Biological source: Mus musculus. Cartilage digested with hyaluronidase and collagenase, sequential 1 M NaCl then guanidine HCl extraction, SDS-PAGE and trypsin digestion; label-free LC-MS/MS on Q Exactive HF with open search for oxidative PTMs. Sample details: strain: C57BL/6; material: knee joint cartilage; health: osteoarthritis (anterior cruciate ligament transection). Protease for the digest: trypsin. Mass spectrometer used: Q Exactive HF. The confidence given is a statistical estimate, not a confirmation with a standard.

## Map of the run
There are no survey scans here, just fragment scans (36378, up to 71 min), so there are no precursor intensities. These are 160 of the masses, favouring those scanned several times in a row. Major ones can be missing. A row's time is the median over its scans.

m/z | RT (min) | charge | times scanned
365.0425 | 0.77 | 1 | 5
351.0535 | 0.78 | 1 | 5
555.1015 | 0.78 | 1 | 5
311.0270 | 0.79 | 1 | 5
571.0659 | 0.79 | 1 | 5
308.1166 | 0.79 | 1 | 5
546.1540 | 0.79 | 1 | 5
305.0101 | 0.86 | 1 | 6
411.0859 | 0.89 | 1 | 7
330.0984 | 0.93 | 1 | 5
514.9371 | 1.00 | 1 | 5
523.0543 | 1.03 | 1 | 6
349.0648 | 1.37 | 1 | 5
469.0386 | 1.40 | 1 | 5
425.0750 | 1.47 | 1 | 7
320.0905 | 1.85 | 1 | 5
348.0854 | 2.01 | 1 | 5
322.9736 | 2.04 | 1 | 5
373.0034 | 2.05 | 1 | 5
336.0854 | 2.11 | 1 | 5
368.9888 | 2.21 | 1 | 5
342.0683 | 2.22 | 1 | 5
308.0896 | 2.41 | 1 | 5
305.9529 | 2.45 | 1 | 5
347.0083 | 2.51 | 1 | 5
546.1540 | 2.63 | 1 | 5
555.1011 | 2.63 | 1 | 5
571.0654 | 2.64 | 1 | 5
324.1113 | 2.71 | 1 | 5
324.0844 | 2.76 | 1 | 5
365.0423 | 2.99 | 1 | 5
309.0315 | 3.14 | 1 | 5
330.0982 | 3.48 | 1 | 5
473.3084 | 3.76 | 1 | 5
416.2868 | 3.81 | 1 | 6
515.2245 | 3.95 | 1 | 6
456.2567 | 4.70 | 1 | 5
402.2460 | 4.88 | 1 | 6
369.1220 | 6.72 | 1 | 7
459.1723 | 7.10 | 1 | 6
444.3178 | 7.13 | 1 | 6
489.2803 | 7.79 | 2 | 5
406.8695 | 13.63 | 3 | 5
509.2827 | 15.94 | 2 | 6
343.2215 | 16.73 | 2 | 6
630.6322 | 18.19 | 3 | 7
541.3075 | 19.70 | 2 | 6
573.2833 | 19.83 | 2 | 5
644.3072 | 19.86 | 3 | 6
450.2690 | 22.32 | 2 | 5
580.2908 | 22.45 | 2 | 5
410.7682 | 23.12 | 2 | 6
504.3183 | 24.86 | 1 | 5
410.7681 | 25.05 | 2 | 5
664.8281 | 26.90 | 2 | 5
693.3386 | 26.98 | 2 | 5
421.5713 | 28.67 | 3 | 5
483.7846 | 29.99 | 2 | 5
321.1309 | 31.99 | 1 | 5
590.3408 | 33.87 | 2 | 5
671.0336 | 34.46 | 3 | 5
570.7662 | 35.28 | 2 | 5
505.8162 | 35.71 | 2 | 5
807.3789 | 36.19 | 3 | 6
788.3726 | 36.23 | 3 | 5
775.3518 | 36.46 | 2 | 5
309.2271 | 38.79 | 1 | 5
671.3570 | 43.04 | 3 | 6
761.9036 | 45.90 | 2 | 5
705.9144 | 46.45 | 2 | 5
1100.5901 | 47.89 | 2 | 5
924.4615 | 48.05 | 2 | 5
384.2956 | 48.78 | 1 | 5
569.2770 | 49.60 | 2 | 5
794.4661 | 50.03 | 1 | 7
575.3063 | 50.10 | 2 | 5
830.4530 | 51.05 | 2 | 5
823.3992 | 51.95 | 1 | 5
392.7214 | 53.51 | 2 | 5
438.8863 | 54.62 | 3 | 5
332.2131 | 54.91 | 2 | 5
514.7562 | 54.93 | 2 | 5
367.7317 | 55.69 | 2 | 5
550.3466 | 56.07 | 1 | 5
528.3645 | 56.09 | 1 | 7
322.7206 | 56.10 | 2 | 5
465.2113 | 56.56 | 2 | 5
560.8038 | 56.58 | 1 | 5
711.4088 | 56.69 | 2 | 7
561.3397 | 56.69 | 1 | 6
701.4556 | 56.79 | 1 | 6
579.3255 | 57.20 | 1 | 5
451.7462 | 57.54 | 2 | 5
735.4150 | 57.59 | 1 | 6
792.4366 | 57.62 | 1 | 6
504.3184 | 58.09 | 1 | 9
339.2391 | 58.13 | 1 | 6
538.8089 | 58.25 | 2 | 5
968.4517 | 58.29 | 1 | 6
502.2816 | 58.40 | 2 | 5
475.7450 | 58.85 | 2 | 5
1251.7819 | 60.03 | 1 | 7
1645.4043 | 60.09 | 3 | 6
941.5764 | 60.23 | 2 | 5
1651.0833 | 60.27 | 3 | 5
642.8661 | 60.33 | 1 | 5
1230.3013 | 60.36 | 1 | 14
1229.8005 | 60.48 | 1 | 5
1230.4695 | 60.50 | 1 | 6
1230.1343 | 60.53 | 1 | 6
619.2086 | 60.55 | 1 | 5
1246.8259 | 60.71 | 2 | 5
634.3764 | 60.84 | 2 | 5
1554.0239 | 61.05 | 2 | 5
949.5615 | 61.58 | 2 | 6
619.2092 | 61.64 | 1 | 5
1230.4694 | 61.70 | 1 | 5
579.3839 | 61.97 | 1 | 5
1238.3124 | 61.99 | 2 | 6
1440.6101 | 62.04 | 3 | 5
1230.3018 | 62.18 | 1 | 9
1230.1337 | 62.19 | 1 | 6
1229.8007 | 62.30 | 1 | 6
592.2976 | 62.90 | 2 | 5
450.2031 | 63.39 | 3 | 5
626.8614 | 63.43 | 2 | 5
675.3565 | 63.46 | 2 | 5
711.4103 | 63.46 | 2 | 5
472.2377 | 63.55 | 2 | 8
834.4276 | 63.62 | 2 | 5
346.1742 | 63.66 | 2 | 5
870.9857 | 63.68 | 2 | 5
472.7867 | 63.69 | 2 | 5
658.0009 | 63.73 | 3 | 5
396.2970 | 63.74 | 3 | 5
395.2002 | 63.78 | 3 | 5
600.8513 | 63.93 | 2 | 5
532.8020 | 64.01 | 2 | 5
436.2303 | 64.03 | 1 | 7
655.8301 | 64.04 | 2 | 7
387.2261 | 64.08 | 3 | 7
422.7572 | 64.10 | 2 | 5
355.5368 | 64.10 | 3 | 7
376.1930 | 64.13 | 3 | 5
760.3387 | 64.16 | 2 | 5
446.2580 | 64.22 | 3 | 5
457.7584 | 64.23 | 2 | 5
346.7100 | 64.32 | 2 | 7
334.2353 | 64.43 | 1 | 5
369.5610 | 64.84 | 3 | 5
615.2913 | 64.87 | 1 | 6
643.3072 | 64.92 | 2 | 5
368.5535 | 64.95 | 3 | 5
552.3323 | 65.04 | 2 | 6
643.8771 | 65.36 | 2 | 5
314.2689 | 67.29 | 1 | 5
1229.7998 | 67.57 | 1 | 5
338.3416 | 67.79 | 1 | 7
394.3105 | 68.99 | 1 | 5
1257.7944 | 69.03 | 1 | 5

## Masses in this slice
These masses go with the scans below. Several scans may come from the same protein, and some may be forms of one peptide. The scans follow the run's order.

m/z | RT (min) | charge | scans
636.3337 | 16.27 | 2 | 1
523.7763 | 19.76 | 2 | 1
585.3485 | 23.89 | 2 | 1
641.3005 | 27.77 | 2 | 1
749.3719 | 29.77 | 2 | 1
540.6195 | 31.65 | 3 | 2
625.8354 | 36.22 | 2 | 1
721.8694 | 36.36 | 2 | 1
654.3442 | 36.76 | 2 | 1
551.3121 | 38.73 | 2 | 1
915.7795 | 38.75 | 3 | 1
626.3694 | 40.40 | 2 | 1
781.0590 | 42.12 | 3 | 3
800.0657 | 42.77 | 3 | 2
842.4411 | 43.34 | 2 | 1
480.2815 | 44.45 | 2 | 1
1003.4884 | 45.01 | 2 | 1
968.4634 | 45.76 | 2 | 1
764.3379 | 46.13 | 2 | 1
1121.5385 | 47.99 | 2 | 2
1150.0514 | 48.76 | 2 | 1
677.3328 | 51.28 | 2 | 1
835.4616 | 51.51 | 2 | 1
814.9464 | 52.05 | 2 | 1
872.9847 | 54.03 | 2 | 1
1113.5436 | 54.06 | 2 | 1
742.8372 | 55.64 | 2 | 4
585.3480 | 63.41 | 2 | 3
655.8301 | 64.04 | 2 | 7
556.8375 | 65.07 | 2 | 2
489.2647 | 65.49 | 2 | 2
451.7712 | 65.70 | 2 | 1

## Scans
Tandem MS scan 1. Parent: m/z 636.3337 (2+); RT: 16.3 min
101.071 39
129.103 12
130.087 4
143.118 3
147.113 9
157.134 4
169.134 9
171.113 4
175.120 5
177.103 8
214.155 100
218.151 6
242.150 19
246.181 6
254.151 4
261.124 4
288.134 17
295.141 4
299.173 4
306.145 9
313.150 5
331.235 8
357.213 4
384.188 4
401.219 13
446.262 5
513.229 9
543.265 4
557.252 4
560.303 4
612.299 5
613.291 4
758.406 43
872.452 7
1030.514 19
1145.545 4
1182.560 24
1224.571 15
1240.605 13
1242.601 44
Ion assignments: y1 at 147.113, y2 at 246.181, y4 at 446.262, y5 at 560.303, y7 at 758.406, y8 at 872.452, y10 at 1030.514, b2 at 242.150, b3 at 299.173, y1-H2O at 129.103, y1-NH3 at 130.087, y3-H2O at 357.213, a1 at 101.071, a2 at 214.155, internal LG-CO at 143.118, internal LG at 171.113, internal TNP-H2O at 295.141, internal TNP at 313.150, internal PTNA at 384.188, internal PTNAE at 513.229, internal PTNAEV at 612.299
ID: [+57.0215]-ALGTNPTNAEVK (prob. 70%)
Protein: Myosin light chain 1/3, skeletal muscle isoform (Myl1, P05977), if the peptide is right

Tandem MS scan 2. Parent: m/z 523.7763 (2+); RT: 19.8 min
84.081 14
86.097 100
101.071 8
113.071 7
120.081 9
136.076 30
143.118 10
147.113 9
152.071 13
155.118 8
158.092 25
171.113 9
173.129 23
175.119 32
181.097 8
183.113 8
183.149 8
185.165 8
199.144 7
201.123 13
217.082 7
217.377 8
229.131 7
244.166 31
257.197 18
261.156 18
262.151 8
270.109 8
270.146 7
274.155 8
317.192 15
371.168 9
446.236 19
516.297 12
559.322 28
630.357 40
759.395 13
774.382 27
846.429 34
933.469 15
Ion assignments: y1 at 175.119, y3 at 317.192, y4 at 446.236, y5 at 559.322, y6 at 630.357, y7 at 759.395, y8 at 846.429, y9 at 933.469, b2 at 201.123, y1-NH3 at 158.092, y2-NH3 at 229.131, b2-H2O at 183.113, b3-H2O at 270.146, a2 at 173.129, internal SE at 217.082, L/I immonium at 86.097
ID: LSSEALEAAR (prob. 99%)
Protein: Large ribosomal subunit protein uL16 (Rpl10, Q6ZWV3) (or a close relative)

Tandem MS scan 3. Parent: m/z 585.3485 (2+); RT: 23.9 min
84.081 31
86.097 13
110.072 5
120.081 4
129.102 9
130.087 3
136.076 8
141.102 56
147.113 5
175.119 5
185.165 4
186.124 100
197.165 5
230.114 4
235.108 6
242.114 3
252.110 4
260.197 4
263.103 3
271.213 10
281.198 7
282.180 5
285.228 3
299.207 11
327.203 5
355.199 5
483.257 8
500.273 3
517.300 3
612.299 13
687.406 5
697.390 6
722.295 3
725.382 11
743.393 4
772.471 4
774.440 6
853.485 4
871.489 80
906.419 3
Ion assignments: y1 at 147.113, y2 at 260.197, y4 at 517.300, y6 at 687.406, y7 at 774.440, y8 at 871.489, b1 at 186.124, b2 at 299.207, b6^2 at 327.203, y1-H2O at 129.102, y1-NH3 at 130.087, y4-NH3 at 500.273, y8-H2O at 853.485, b2-H2O at 281.198, b2-NH3 at 282.180, a2 at 271.213, internal PSG at 242.114, internal IPSG at 355.199, internal PSGLQ at 483.257, internal PSGLQE at 612.299, K-NH3 immonium at 84.081, L/I immonium at 86.097
ID: [+57.0215]-KIPSGLQELK (prob. 90%)
Protein: Asporin (Aspn, Q99MQ4)

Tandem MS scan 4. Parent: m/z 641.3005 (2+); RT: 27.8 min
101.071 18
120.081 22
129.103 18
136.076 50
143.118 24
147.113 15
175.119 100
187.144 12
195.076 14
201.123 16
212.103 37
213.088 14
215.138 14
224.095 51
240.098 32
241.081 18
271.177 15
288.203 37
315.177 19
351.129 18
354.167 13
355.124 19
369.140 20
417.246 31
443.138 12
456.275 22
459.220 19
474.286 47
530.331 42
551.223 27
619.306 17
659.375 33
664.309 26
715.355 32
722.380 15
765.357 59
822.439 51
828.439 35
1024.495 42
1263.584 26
Ion assignments: y1 at 175.119, y3 at 417.246, y4 at 530.331, y5 at 659.375, y6 at 822.439, y8 at 1024.495, b2-H2O at 240.098, b2-NH3 at 241.081, b4-NH3 at 443.138, a1 at 101.071, Y immonium at 136.076
ID: QESDYEILER (prob. 98%)
Protein: Isoleucine--tRNA ligase, cytoplasmic (Iars1, Q8BU30)

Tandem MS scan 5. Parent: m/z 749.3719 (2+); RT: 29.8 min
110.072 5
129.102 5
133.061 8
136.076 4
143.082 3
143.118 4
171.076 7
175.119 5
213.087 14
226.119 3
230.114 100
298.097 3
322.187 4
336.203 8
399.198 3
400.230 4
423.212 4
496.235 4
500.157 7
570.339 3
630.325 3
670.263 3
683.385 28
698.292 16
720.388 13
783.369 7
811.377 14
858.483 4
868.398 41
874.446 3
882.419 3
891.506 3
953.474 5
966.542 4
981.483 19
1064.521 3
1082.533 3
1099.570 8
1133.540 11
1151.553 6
Ion assignments: y1 at 133.061, y2 at 230.114, b3 at 336.203, b4 at 496.235, b6 at 698.292, b7 at 811.377, b8 at 868.398, b9 at 981.483, b10 at 1082.533, y2-NH3 at 213.087, b10-H2O at 1064.521, b11-H2O at 1151.553, internal HC[+57.0215] at 298.097, internal HC[+57.0215]SD at 500.157, H immonium at 110.072
ID: VVHC[+57.0215]SDLGLTSVPN (prob. 99%)
Protein: Asporin (Aspn, Q99MQ4)

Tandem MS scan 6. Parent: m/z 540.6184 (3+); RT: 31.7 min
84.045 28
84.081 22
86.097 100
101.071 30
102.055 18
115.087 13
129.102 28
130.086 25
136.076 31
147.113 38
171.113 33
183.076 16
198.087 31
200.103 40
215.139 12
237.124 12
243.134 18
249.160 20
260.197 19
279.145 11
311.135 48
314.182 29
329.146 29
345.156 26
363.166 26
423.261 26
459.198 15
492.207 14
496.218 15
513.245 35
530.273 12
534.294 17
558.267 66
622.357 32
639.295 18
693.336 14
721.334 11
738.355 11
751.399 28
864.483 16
Ion assignments: y1 at 147.113, y2 at 260.197, y3 at 423.261, y5 at 622.357, y6 at 751.399, y7 at 864.483, b3 at 345.156, b5 at 558.267, y1-H2O at 129.102, y1-NH3 at 130.086, y4-NH3 at 534.294, b7-H2O at 738.355, a5 at 530.273, internal AQ at 200.103, internal TL at 215.139, internal LE at 243.134, internal EAQ-H2O at 311.135, internal EAQ at 329.146, internal AQY at 363.166, internal EAQY at 492.207, E-H2O immonium at 84.045, K-NH3 immonium at 84.081, L/I immonium at 86.097, Q immonium at 101.071, E immonium at 102.055, Y immonium at 136.076
ID: VNMVNPTLEAQYIK (prob. 75%)

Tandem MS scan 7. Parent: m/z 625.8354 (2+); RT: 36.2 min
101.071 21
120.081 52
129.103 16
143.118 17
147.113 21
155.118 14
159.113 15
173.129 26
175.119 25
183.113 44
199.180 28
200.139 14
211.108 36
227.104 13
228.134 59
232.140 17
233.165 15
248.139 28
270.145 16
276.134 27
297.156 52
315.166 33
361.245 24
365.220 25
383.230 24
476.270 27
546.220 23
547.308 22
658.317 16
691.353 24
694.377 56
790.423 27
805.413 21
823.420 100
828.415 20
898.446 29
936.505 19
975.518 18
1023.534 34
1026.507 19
Ion assignments: y1 at 147.113, y3 at 361.245, y4 at 476.270, y5 at 547.308, y6 at 694.377, y7 at 823.420, y8 at 936.505, y9 at 1023.534, b2 at 228.134, b3 at 315.166, y1-H2O at 129.103, y7-H2O at 805.413, b2-NH3 at 211.108, b3-H2O at 297.156, a2 at 200.139, F immonium at 120.081
ID: LNSIEFADTIK (prob. 99%)
Protein: Transferrin receptor protein 1 (Tfrc, Q62351)

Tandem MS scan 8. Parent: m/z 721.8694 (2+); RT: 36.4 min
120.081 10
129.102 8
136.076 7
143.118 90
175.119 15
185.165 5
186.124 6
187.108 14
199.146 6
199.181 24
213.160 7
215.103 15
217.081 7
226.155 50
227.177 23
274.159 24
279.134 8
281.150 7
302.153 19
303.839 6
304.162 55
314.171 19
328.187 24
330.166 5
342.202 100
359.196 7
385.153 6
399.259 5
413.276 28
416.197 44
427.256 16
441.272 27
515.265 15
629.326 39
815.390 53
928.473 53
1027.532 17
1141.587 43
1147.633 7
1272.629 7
Ion assignments: y1 at 175.119, y2 at 304.162, y5 at 629.326, y7 at 815.390, y8 at 928.473, y10 at 1141.587, y11 at 1272.629, b2 at 302.153, b3 at 416.197, b4 at 515.265, a1 at 143.118, a2 at 274.159, internal VI-CO at 185.165, internal VI at 213.160
ID: [+57.0215]-IMNVIGEPIDER (prob. 85%)
Protein: ATP synthase F(1) complex catalytic subunit beta, mitochondrial (Atp5f1b, P56480)

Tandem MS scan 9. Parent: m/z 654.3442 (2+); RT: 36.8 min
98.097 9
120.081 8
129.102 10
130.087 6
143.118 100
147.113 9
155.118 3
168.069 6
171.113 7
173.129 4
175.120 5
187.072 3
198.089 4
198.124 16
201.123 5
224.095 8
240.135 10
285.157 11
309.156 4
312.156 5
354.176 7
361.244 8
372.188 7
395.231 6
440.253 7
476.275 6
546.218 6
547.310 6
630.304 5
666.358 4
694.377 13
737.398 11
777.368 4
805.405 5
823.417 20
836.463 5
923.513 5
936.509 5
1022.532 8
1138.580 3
Relative to scan 7, the neutral mass is about 57.02 Da heavier. Shared peaks include that scan's y1, y3, y4, y5, y6, y7 and y8. Shifted by that mass: that scan's b2 to 285.157, b3 to 372.188.
Ion assignments: y1 at 147.113, y3 at 361.244, y4 at 476.275, y5 at 547.310, y6 at 694.377, y7 at 823.417, y8 at 936.509, b1 at 171.113, b2 at 285.157, b3 at 372.188, y1-H2O at 129.102, y1-NH3 at 130.087, y7-H2O at 805.405, b3-H2O at 354.176, a1 at 143.118, internal SI-CO at 173.129, internal AD at 187.072, internal SI at 201.123, F immonium at 120.081
ID: [+57.0215]-LNSIEFADTIK (prob. 90%)
Protein: Transferrin receptor protein 1 (Tfrc, Q62351)

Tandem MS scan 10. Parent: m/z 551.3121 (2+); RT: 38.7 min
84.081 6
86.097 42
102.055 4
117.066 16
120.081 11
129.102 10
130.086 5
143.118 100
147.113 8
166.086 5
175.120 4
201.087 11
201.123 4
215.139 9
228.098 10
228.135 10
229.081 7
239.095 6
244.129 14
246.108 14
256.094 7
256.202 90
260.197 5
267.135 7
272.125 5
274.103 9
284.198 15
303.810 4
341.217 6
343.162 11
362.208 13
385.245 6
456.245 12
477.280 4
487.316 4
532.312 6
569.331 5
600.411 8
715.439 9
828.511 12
Ion assignments: y1 at 147.113, y2 at 260.197, y4 at 487.316, y5 at 600.411, y6 at 715.439, y7 at 828.511, b2 at 274.103, y1-H2O at 129.102, y1-NH3 at 130.086, b2-H2O at 256.094, a1 at 117.066, a2 at 246.108, internal LNL at 341.217, internal DLN at 343.162, internal IDLN at 456.245, K-NH3 immonium at 84.081, L/I immonium at 86.097, E immonium at 102.055
ID: [+57.0215]-SEIDLNLIK (prob. 65%); SE[+57.0215]IDLNLIK (prob. 5%)
Too few site-determining ions to place the modification firmly.
Protein: Annexin A8 (Anxa8, O35640), if the peptide is right

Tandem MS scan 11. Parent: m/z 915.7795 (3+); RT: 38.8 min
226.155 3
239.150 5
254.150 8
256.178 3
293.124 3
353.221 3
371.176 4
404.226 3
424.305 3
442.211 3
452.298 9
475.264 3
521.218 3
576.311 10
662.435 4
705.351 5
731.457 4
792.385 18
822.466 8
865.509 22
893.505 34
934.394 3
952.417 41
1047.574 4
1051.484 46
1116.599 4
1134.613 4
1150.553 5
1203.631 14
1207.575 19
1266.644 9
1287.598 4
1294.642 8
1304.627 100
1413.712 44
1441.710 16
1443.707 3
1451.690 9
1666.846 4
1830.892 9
Ion assignments: y4 at 404.226, y5 at 475.264, y6 at 576.311, y7 at 705.351, y8 at 792.385, y9 at 952.417, y10 at 1051.484, y11 at 1150.553, y12 at 1207.575, y13 at 1304.627, y14 at 1451.690, b2 at 256.178, b4 at 452.298, b6 at 662.435, b7 at 822.466, b8 at 893.505, b10 at 1047.574, b11 at 1134.613, b12 at 1294.642, b13 at 1441.710, y13-NH3 at 1287.598, b2-NH3 at 239.150, b11-H2O at 1116.599, a4 at 424.305, a8 at 865.509, a12 at 1266.644, a13 at 1413.712, internal PGV at 254.150, internal PGVV at 353.221, internal PLC[+57.0215] at 371.176, internal PLC[+57.0215]A at 442.211
ID: VRPVPLC[+57.0215]APGSC[+57.0215]FPGVVC[+57.0215]SETATGAR (prob. 99%)
Protein: Cartilage oligomeric matrix protein (Comp, Q9R0G6)

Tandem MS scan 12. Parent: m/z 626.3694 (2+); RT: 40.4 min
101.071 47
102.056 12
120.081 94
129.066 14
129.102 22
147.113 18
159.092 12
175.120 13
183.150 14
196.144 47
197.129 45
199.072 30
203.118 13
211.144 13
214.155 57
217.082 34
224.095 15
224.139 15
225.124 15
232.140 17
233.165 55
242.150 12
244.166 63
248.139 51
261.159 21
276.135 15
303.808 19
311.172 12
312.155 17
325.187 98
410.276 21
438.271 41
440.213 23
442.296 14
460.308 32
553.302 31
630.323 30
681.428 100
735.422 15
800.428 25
Ion assignments: y1 at 147.113, y2 at 244.166, y6 at 681.428, b2 at 242.150, y1-H2O at 129.102, b2-H2O at 224.139, b2-NH3 at 225.124, b3-H2O at 311.172, b3-NH3 at 312.155, b4-H2O at 440.213, b5-H2O at 553.302, a1 at 101.071, a2 at 214.155, internal PLN at 325.187, internal IPLN at 438.271, E immonium at 102.056
ID: QLSEIPLNLPK (prob. 90%)
Protein: Asporin (Aspn, Q99MQ4)

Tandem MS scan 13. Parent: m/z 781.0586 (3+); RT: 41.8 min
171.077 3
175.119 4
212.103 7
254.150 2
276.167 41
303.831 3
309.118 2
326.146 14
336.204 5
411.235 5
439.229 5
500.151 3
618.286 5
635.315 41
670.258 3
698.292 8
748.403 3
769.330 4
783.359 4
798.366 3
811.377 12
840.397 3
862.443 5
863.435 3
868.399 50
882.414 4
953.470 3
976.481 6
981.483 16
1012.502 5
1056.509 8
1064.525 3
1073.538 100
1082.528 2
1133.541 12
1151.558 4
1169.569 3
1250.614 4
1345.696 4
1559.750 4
Against scan 5, this peptide measures about 843.42 Da heavier. The peaks in common include that scan's b3, b6, b7, b8, b9 and b10. Shifted by that mass: scan 5's y1 to 976.481 (y8 here), y2 to 1073.538 (y9 here).
Ion assignments: y1 at 175.119, y2 at 276.167, y5 at 635.315, y6 at 748.403, y7 at 862.443, y8 at 976.481, y9 at 1073.538, b3 at 336.204, b6 at 698.292, b7 at 811.377, b8 at 868.399, b9 at 981.483, b10 at 1082.528, b11 at 1169.569, y5-NH3 at 618.286, y9-NH3 at 1056.509, b10-H2O at 1064.525, b11-H2O at 1151.558, b12-H2O at 1250.614, internal PN at 212.103, internal PNN at 326.146, internal PNNI at 439.229
ID: VVHC[+57.0215]SDLGLTSVPNNIPFDTR (prob. 99%)
Protein: Asporin (Aspn, Q99MQ4)

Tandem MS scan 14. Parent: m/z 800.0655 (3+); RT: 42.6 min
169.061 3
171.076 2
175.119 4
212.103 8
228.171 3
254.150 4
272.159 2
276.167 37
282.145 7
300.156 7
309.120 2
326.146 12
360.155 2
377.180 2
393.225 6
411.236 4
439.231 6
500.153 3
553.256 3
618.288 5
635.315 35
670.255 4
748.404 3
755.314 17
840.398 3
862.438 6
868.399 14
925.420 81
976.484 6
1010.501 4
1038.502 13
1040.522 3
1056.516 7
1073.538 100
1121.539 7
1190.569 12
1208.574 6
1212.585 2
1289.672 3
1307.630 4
Ion assignments: y1 at 175.119, y2 at 276.167, y5 at 635.315, y6 at 748.404, y7 at 862.438, y8 at 976.484, y9 at 1073.538, b3 at 393.225, b4 at 553.256, b6 at 755.314, b7 at 868.399, b8 at 925.420, b9 at 1038.502, y5-NH3 at 618.288, y9-NH3 at 1056.516, b11-H2O at 1208.574, b12-H2O at 1307.630, a2 at 228.171, a7 at 840.398, internal PN at 212.103, internal GLT-H2O at 254.150, internal GLT at 272.159, internal PNN at 326.146, internal PFD at 360.155, internal PNNI at 439.231, internal HC[+57.0215]SD at 500.153
ID: [+57.0215]-VVHC[+57.0215]SDLGLTSVPNNIPFDTR (prob. 40%); VVH[+57.0215]C[+57.0215]SDLGLTSVPNNIPFDTR (prob. 30%)
Too few site-determining ions to place the modification firmly.
Protein: Asporin (Aspn, Q99MQ4), if the peptide is right

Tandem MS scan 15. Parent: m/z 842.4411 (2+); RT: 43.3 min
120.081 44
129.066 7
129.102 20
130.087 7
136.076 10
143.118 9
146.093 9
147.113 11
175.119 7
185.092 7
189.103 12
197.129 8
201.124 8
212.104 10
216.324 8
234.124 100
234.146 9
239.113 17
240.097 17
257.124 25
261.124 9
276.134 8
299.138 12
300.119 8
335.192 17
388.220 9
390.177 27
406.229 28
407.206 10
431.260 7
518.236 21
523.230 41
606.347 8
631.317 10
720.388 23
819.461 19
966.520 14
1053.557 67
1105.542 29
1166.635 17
Ion assignments: y1 at 147.113, y2 at 234.146, y3 at 335.192, y4 at 406.229, y6 at 606.347, y7 at 720.388, y8 at 819.461, y9 at 966.520, y10 at 1053.557, y11 at 1166.635, b3 at 390.177, b4 at 518.236, b5 at 631.317, y1-H2O at 129.102, y1-NH3 at 130.087, y4-H2O at 388.220, a2 at 234.124, internal IS at 201.124, internal QQ at 257.124, internal FQ at 276.134, F immonium at 120.081
ID: [+57.0215]-GFQQISFVNSIATSK (prob. 70%)
Protein: DNA topoisomerase 2-alpha (Top2a, Q01320), if the peptide is right

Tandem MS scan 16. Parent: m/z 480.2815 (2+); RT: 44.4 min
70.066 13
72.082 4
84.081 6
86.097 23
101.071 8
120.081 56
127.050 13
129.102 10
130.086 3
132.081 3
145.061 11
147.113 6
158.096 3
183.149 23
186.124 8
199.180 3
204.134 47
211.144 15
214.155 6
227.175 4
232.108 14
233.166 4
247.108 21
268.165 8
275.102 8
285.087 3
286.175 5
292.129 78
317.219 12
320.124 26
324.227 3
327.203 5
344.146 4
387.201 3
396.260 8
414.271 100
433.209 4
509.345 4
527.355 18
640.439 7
Ion assignments: y1 at 147.113, y2 at 204.134, y3 at 317.219, y4 at 414.271, y5 at 527.355, y6 at 640.439, b2 at 320.124, b3 at 433.209, y1-H2O at 129.102, y1-NH3 at 130.086, y2-H2O at 186.124, y4-H2O at 396.260, a1 at 145.061, a2 at 292.129, internal IP-CO at 183.149, internal LI-CO at 199.180, internal IP at 211.144, internal LI at 227.175, internal PIG at 268.165, internal LIP at 324.227, P immonium at 70.066, K-NH3 immonium at 84.081, L/I immonium at 86.097, F immonium at 120.081
ID: [+57.0215]-DFLIPIGK (prob. 75%)
Protein: Pyruvate dehydrogenase E1 component subunit beta, mitochondrial (Pdhb, Q9D051), if the peptide is right

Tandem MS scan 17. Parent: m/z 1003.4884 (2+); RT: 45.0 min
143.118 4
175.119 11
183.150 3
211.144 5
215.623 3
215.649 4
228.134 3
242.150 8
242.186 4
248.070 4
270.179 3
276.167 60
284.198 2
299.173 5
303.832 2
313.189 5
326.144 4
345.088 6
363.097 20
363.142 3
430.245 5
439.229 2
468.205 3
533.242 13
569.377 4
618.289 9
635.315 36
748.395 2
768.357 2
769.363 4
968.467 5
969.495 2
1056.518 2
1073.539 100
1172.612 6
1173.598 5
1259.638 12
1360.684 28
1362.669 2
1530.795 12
Compared with scan 13, the neutral mass is about 335.19 Da lighter. Recurring here: scan 13's y1, y2, y5, y6 and y9. Moved by the same mass: that scan's b6 to 363.097 (b3 here).
Ion assignments: y1 at 175.119, y2 at 276.167, y5 at 635.315, y6 at 748.395, y9 at 1073.539, y10 at 1172.612, y11 at 1259.638, y12 at 1360.684, y14 at 1530.795, b2 at 248.070, b3 at 363.097, y5-NH3 at 618.289, y9-NH3 at 1056.518, b3-H2O at 345.088, internal IP-CO at 183.150, internal IP at 211.144, internal NI at 228.134, internal LGL at 284.198, internal PNN at 326.144, internal PNNI at 439.229
ID: C[+57.0215]SDLGLTSVPNNIPFDTR (prob. 99%)
Protein: Asporin (Aspn, Q99MQ4)

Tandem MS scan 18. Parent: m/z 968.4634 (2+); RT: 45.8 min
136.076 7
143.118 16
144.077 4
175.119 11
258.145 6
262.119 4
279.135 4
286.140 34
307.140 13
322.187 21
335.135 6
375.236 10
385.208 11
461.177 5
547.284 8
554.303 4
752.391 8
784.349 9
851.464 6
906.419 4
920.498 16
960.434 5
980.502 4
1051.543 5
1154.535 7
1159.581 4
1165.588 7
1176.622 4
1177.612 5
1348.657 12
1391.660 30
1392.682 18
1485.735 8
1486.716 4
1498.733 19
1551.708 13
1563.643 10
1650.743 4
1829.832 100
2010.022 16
Ion assignments: y1 at 175.119, y2 at 322.187, y6 at 752.391, y7 at 851.464, y8 at 980.502, y9 at 1051.543, y10 at 1165.588, y13 at 1551.708, b2 at 286.140, b3 at 385.208, a1 at 143.118, a2 at 258.145
ID: [+57.0215]-IDVC[+57.0215]PENAEVTLTDFR (prob. 70%)
Protein: Cartilage oligomeric matrix protein (Comp, Q9R0G6), if the peptide is right

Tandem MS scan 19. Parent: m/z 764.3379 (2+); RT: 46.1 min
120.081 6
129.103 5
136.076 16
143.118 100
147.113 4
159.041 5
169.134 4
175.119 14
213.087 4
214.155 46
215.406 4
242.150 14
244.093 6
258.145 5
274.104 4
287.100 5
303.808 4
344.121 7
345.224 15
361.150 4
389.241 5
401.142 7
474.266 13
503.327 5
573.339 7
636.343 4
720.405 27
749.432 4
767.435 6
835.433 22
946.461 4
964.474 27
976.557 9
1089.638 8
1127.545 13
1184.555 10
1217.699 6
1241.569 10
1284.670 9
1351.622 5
Ion assignments: y1 at 175.119, y3 at 345.224, y4 at 474.266, y5 at 573.339, y6 at 720.405, y7 at 835.433, y8 at 964.474, y9 at 1127.545, y10 at 1184.555, y11 at 1241.569, b1 at 159.041, b2 at 287.100, b3 at 344.121, b4 at 401.142, y8-H2O at 946.461, y12-H2O at 1351.622, F immonium at 120.081, Y immonium at 136.076
ID: [+43.0058]-DQGGYEDFVEGLR (prob. 90%)
Protein: Myosin light chain 1/3, skeletal muscle isoform (Myl1, P05977)

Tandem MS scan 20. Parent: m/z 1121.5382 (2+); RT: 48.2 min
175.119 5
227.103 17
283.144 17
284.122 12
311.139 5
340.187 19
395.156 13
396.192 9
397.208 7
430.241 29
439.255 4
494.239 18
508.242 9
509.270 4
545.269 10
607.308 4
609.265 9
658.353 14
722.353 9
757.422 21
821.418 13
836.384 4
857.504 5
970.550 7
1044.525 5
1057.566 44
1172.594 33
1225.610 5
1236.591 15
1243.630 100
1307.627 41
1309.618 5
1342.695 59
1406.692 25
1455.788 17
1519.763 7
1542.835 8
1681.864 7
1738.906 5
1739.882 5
Ion assignments: y1 at 175.119, y4 at 494.239, y5 at 609.265, y6 at 722.353, y7 at 821.418, y11 at 1236.591, y12 at 1307.627, y13 at 1406.692, y14 at 1519.763, b2 at 311.139, b7 at 836.384, y4-CH4SO at 430.241, y5-CH4SO at 545.269, y6-CH4SO at 658.353, y7-CH4SO at 757.422, y10-CH4SO at 1057.566, y11-CH4SO at 1172.594, y12-CH4SO at 1243.630, y13-CH4SO at 1342.695, y14-CH4SO at 1455.788, y17-CH4SO at 1738.906, a2 at 283.144, internal EGP at 284.122, internal PEL at 340.187, internal GPEL at 397.208, internal PELV at 439.255
ID: FYEGPELVADSNVVLDTAM[+15.9949]R (prob. 99%)
Protein: Cartilage oligomeric matrix protein (Comp, Q9R0G6)

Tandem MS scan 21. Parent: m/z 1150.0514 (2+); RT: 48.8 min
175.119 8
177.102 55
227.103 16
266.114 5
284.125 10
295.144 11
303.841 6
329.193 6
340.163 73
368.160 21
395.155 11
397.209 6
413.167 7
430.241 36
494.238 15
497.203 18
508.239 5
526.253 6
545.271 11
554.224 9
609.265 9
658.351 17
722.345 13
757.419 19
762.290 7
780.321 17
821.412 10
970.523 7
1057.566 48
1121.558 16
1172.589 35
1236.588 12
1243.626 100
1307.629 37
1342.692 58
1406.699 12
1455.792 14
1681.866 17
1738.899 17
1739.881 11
Compared with scan 20, this peptide measures about 57.03 Da heavier. Shared peaks include scan 20's y1, y4, y5, y6, y7, y11, y12 and y13. Shifted by that mass: that scan's b2 to 368.160.
Ion assignments: y1 at 175.119, y4 at 494.238, y5 at 609.265, y6 at 722.345, y7 at 821.412, y10 at 1121.558, y11 at 1236.588, y12 at 1307.629, y13 at 1406.699, b2 at 368.160, b3 at 497.203, b4 at 554.224, b6 at 780.321, y3-CH4SO at 329.193, y4-CH4SO at 430.241, y5-CH4SO at 545.271, y6-CH4SO at 658.351, y7-CH4SO at 757.419, y10-CH4SO at 1057.566, y11-CH4SO at 1172.589, y12-CH4SO at 1243.626, y13-CH4SO at 1342.692, y16-CH4SO at 1681.866, y17-CH4SO at 1738.899, a1 at 177.102, a2 at 340.163, internal PE at 227.103, internal EGP-H2O at 266.114, internal EGP at 284.125, internal GPEL at 397.209, internal EGPE at 413.167
ID: [+57.0215]-FYEGPELVADSNVVLDTAM[+15.9949]R (prob. 75%)
Protein: Cartilage oligomeric matrix protein (Comp, Q9R0G6), if the peptide is right

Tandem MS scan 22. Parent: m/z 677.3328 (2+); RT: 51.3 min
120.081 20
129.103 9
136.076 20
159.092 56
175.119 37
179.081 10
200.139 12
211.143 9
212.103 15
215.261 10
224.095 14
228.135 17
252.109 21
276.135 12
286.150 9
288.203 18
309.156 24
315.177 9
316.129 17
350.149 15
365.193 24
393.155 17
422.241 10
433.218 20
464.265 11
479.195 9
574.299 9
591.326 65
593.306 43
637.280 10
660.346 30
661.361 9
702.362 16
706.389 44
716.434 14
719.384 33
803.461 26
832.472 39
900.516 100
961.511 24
Ion assignments: y1 at 175.119, y5 at 591.326, y6 at 719.384, y7 at 832.472, y8 at 961.511, y9^2 at 574.299, b2 at 393.155, y6-NH3 at 702.362, a1 at 179.081, F immonium at 120.081, Y immonium at 136.076, W immonium at 159.092
ID: [+43.0058]-YWEIQPATFR (prob. 80%)
Protein: Asporin (Aspn, Q99MQ4), if the peptide is right

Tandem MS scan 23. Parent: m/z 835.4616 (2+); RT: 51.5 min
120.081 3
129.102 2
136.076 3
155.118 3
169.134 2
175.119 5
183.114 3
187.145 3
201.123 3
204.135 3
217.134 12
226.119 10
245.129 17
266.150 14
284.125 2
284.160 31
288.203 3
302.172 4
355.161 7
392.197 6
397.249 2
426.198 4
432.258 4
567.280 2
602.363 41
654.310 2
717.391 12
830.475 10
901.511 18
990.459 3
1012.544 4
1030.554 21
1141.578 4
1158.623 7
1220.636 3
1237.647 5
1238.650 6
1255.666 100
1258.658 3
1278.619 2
Ion assignments: y1 at 175.119, y2 at 288.203, y4 at 432.258, y6 at 602.363, y7 at 717.391, y8 at 830.475, y9 at 901.511, y10 at 1030.554, y11 at 1158.623, y12 at 1255.666, b2 at 201.123, b3 at 302.172, y10-H2O at 1012.544, y11-NH3 at 1141.578, y12-H2O at 1237.647, b2-H2O at 183.114, b3-H2O at 284.160, b4-H2O at 397.249, internal PQ at 226.119, internal PQE at 355.161, internal PQEA at 426.198, internal PQEALD at 654.310, y12-H2O iso1 at 1238.650
ID: LSTLPQEALDGLGSLR (prob. 99%)
Protein: Chondroadherin-like protein (Chadl, E9Q7T7)

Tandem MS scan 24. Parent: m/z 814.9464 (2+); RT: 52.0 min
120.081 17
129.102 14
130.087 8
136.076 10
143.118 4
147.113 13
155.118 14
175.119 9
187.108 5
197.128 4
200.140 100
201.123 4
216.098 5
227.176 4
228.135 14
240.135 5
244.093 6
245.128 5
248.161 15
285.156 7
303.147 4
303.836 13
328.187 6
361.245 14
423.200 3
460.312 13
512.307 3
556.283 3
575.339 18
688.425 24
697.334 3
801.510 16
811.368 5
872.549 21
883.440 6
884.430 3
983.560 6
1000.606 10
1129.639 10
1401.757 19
Ion assignments: y1 at 147.113, y2 at 248.161, y3 at 361.245, y4 at 460.312, y5 at 575.339, y6 at 688.425, y7 at 801.510, y8 at 872.549, y9 at 1000.606, y10 at 1129.639, y13 at 1401.757, b2 at 228.135, b3 at 285.156, y1-H2O at 129.102, y1-NH3 at 130.087, b8-NH3 at 811.368, a2 at 200.140, internal TN at 216.098, internal II at 227.176, internal NE at 244.093, internal IDV at 328.187
ID: [+57.0215]-GIGTNEQAIIDVLTK (prob. 60%)
Protein: Annexin A8 (Anxa8, O35640), if the peptide is right

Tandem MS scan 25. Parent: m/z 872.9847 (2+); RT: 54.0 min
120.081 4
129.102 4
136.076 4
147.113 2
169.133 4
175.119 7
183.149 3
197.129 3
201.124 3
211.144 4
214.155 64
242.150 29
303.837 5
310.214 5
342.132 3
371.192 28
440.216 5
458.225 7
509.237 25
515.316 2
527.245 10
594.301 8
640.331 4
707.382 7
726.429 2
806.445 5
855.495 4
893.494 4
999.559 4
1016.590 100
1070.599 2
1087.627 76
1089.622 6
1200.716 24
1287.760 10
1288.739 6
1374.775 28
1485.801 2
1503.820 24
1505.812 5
Ion assignments: y1 at 175.119, y5 at 594.301, y6 at 707.382, y9 at 1016.590, y10 at 1087.627, y11 at 1200.716, y13 at 1374.775, y14 at 1503.820, b2 at 242.150, b3 at 371.192, b4 at 458.225, y9-NH3 at 999.559, y10-NH3 at 1070.599, y14-H2O at 1485.801, b4-H2O at 440.216, b5-H2O at 527.245, b6-H2O at 640.331, a2 at 214.155, internal PI-CO at 183.149, internal SI at 201.124, internal PI at 211.144, internal PIV at 310.214, F immonium at 120.081
ID: [+57.0215]-ALESSIAPIVIFASNR (prob. 70%)
Protein: RuvB-like 1 (Ruvbl1, P60122), if the peptide is right

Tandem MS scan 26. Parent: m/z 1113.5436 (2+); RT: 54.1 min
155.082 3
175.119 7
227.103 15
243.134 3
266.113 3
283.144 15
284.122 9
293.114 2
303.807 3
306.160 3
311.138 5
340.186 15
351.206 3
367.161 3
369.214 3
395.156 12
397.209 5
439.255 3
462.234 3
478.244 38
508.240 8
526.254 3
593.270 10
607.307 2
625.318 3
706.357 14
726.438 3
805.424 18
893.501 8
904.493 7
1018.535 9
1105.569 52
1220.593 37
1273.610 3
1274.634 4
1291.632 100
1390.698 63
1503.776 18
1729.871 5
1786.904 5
Against scan 20, this peptide measures about 15.99 Da lighter. Shared peaks include that scan's b2 and y1. Shifted by that mass: that scan's y4 to 478.244, y5 to 593.270, y6 to 706.357, y7 to 805.424, y11 to 1220.593.
Ion assignments: y1 at 175.119, y2 at 306.160, y4 at 478.244, y5 at 593.270, y6 at 706.357, y7 at 805.424, y8 at 904.493, y9 at 1018.535, y10 at 1105.569, y11 at 1220.593, y12 at 1291.632, y13 at 1390.698, y14 at 1503.776, y16 at 1729.871, y17 at 1786.904, b2 at 311.138, y12-H2O at 1273.610, a2 at 283.144, internal GP at 155.082, internal PE at 227.103, internal EL at 243.134, internal EGP-H2O at 266.113, internal EGP at 284.122, internal YE at 293.114, internal PEL at 340.186, internal GPEL at 397.209, internal PELV at 439.255, internal PELVAD at 625.318
ID: FYEGPELVADSNVVLDTAMR (prob. 99%)
Protein: Cartilage oligomeric matrix protein (Comp, Q9R0G6)

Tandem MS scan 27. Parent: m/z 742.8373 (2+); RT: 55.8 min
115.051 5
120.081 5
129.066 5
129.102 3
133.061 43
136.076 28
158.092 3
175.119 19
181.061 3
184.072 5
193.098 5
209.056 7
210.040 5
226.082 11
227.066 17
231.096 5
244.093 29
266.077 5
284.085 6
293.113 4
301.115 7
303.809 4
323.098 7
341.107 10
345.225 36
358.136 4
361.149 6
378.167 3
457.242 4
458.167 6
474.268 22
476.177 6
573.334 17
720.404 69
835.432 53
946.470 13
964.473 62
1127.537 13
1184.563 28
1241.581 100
Relative to scan 19, the neutral mass is about 43.00 Da lighter. The peaks in common include scan 19's y4, y5, y6, y7, y8, y9, y10 and y11. Shifted by that mass: that scan's b2 to 244.093, b3 to 301.115, b4 to 358.136.
Ion assignments: y1 at 175.119, y3 at 345.225, y4 at 474.268, y5 at 573.334, y6 at 720.404, y7 at 835.432, y8 at 964.473, y9 at 1127.537, y10 at 1184.563, y11 at 1241.581, b2 at 244.093, b3 at 301.115, b4 at 358.136, y1-NH3 at 158.092, y4-NH3 at 457.242, y8-H2O at 946.470, b2-H2O at 226.082, b2-NH3 at 227.066, b3-NH3 at 284.085, b4-NH3 at 341.107, internal GG at 115.051, internal YE at 293.113, F immonium at 120.081, Y immonium at 136.076
ID: DQGGYEDFVEGLR (prob. 99%)
Protein: Myosin light chain 1/3, skeletal muscle isoform (Myl1, P05977)

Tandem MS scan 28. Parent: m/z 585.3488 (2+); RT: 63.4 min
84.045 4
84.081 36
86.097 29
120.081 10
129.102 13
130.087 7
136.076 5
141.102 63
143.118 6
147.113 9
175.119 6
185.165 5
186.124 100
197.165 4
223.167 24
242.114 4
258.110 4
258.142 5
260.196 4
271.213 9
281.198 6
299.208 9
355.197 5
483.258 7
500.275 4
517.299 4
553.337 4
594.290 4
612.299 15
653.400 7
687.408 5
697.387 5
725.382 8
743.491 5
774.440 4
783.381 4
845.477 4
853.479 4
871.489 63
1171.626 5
Same precursor as scan 3, but 40 min later. Recurring here: scan 3's b1, b2, y1, y2, y4, y6, y7 and y8.
Ion assignments: y1 at 147.113, y2 at 260.196, y4 at 517.299, y6 at 687.408, y7 at 774.440, y8 at 871.489, b1 at 186.124, b2 at 299.208, b6 at 653.400, y1-H2O at 129.102, y1-NH3 at 130.087, y4-NH3 at 500.275, y8-H2O at 853.479, b2-H2O at 281.198, a2 at 271.213, internal PSG at 242.114, internal QE at 258.110, internal IPSG at 355.197, internal PSGLQ at 483.258, internal PSGLQE at 612.299, E-H2O immonium at 84.045, K-NH3 immonium at 84.081, L/I immonium at 86.097
ID: [+57.0215]-KIPSGLQELK (prob. 90%)
Protein: Asporin (Aspn, Q99MQ4)

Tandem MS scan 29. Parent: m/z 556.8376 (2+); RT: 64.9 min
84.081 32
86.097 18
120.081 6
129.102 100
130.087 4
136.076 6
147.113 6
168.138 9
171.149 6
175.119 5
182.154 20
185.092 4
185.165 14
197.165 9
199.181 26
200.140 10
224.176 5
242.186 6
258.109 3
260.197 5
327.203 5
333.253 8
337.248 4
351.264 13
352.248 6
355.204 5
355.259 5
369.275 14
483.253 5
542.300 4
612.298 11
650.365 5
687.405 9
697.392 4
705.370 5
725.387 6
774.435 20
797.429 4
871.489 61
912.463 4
Compared with scan 3, this peptide measures about 57.02 Da lighter. Recurring here: that scan's y1, y2, y6, y7 and y8. Moved by the same mass: scan 3's b2 to 242.186.
Ion assignments: y1 at 147.113, y2 at 260.197, y6 at 687.405, y7 at 774.435, y8 at 871.489, b2 at 242.186, y1-H2O at 129.102, y1-NH3 at 130.087, b2-H2O at 224.176, internal PSGLQ at 483.253, internal PSGLQE at 612.298, K-NH3 immonium at 84.081, L/I immonium at 86.097
ID: KIPSGLQELK (prob. 99%)
Protein: Asporin (Aspn, Q99MQ4)

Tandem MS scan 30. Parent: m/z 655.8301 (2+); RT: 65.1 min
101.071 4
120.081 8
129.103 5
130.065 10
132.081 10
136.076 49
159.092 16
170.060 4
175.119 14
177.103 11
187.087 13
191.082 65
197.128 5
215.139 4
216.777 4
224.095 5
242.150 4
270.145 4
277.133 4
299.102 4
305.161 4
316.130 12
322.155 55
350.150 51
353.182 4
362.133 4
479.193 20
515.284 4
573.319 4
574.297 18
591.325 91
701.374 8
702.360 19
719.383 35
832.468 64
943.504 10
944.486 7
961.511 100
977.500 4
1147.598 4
Ion assignments: y1 at 175.119, y5 at 591.325, y6 at 719.383, y7 at 832.468, y8 at 961.511, y9 at 1147.598, y9^2 at 574.297, b2 at 350.150, b3 at 479.193, y2-NH3 at 305.161, y5-H2O at 573.319, y6-H2O at 701.374, y6-NH3 at 702.360, y8-H2O at 943.504, y8-NH3 at 944.486, a2 at 322.155, internal IQ at 242.150, internal PAT at 270.145, internal WE at 316.130, Q immonium at 101.071, F immonium at 120.081, Y immonium at 136.076, W immonium at 159.092
ID: YWEIQPATFR (prob. 99%)
Protein: Asporin (Aspn, Q99MQ4)

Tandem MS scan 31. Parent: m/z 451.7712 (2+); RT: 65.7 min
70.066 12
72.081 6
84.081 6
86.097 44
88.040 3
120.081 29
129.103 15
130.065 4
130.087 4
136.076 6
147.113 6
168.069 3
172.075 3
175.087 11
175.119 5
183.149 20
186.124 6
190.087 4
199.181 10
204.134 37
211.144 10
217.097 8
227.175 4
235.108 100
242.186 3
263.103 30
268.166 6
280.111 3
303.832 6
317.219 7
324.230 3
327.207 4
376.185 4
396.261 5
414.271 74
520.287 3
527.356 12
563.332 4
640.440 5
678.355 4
Ion assignments: y1 at 147.113, y2 at 204.134, y3 at 317.219, y4 at 414.271, y5 at 527.356, y6 at 640.440, b2 at 263.103, b3 at 376.185, y1-H2O at 129.103, y1-NH3 at 130.087, y2-H2O at 186.124, y4-H2O at 396.261, a1 at 88.040, a2 at 235.108, internal IP-CO at 183.149, internal LI-CO at 199.181, internal IP at 211.144, internal LI at 227.175, internal PIG at 268.166, internal LIP at 324.230, P immonium at 70.066, K-NH3 immonium at 84.081, L/I immonium at 86.097, F immonium at 120.081
ID: DFLIPIGK (prob. 99%)
Protein: Pyruvate dehydrogenase E1 component subunit beta, mitochondrial (Pdhb, Q9D051)

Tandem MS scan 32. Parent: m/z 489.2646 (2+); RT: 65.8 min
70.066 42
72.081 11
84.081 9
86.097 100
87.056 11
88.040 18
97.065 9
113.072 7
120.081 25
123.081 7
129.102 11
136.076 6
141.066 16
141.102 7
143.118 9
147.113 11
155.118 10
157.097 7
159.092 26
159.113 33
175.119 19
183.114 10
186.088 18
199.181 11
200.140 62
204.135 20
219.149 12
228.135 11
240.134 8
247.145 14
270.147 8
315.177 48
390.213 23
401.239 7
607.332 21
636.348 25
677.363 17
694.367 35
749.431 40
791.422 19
Ion assignments: y1 at 175.119, y4 at 607.332, y5 at 694.367, y6 at 791.422, a2 at 159.113, P immonium at 70.066, V immonium at 72.081, F immonium at 120.081, W immonium at 159.092
ID: SVPSWFVR (prob. 80%)
Protein: Isoleucine--tRNA ligase, cytoplasmic (Iars1, Q8BU30), if the peptide is right

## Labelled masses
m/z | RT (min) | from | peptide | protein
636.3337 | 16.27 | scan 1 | [+57.0215]-ALGTNPTNAEVK (uncertain) | Myl1, if the peptide is right
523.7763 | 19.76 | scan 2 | LSSEALEAAR | Rpl10 (or a close relative)
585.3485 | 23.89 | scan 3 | [+57.0215]-KIPSGLQELK | Aspn
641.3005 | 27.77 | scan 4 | QESDYEILER | Iars1
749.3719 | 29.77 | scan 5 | VVHC[+57.0215]SDLGLTSVPN | Aspn
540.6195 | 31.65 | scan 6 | VNMVNPTLEAQYIK (uncertain) | -
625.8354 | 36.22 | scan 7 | LNSIEFADTIK | Tfrc
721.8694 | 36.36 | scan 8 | [+57.0215]-IMNVIGEPIDER | Atp5f1b
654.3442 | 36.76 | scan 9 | [+57.0215]-LNSIEFADTIK | Tfrc
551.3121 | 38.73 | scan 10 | [+57.0215]-SEIDLNLIK (uncertain) | Anxa8, if the peptide is right
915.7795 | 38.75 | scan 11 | VRPVPLC[+57.0215]APGSC[+57.0215]FPGVVC[+57.0215]SETATGAR | Comp
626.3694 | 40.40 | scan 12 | QLSEIPLNLPK | Aspn
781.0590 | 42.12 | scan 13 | VVHC[+57.0215]SDLGLTSVPNNIPFDTR | Aspn
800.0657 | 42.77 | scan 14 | [+57.0215]-VVHC[+57.0215]SDLGLTSVPNNIPFDTR (only a guess) | Aspn, if the peptide is right
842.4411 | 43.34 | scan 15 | [+57.0215]-GFQQISFVNSIATSK (uncertain) | Top2a, if the peptide is right
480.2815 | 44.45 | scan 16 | [+57.0215]-DFLIPIGK (uncertain) | Pdhb, if the peptide is right
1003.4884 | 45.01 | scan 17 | C[+57.0215]SDLGLTSVPNNIPFDTR | Aspn
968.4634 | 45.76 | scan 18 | [+57.0215]-IDVC[+57.0215]PENAEVTLTDFR (uncertain) | Comp, if the peptide is right
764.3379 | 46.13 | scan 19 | [+43.0058]-DQGGYEDFVEGLR | Myl1
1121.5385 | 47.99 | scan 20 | FYEGPELVADSNVVLDTAM[+15.9949]R | Comp
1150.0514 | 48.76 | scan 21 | [+57.0215]-FYEGPELVADSNVVLDTAM[+15.9949]R (uncertain) | Comp, if the peptide is right
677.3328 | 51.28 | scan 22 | [+43.0058]-YWEIQPATFR (uncertain) | Aspn, if the peptide is right
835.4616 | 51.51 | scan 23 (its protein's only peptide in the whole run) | LSTLPQEALDGLGSLR | Chadl (rests on one peptide)
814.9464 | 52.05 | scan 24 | [+57.0215]-GIGTNEQAIIDVLTK (uncertain) | Anxa8, if the peptide is right
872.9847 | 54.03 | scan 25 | [+57.0215]-ALESSIAPIVIFASNR (uncertain) | Ruvbl1, if the peptide is right
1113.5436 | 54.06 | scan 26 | FYEGPELVADSNVVLDTAMR | Comp
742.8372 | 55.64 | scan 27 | DQGGYEDFVEGLR | Myl1
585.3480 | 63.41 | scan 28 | [+57.0215]-KIPSGLQELK | Aspn
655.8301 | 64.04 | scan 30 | YWEIQPATFR | Aspn
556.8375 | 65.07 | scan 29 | KIPSGLQELK | Aspn
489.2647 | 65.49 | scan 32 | SVPSWFVR (uncertain) | Iars1, if the peptide is right
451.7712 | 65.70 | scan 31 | DFLIPIGK | Pdhb

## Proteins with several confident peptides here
- Scans 3, 5, 12, 13, 17, 28, 29 and 30: 6 peptides of Asporin (Aspn, Q99MQ4). These scans cover residues 78-98, 154-164, 296-305 and 349-358 of its 373 residues. Scans 14 and 22 may belong here too.
- Scans 11, 20 and 26: 2 peptides of Cartilage oligomeric matrix protein (Comp, Q9R0G6). These scans cover residues 83-108 and 697-716 of its 755 residues. Scans 18 and 21 may belong here too.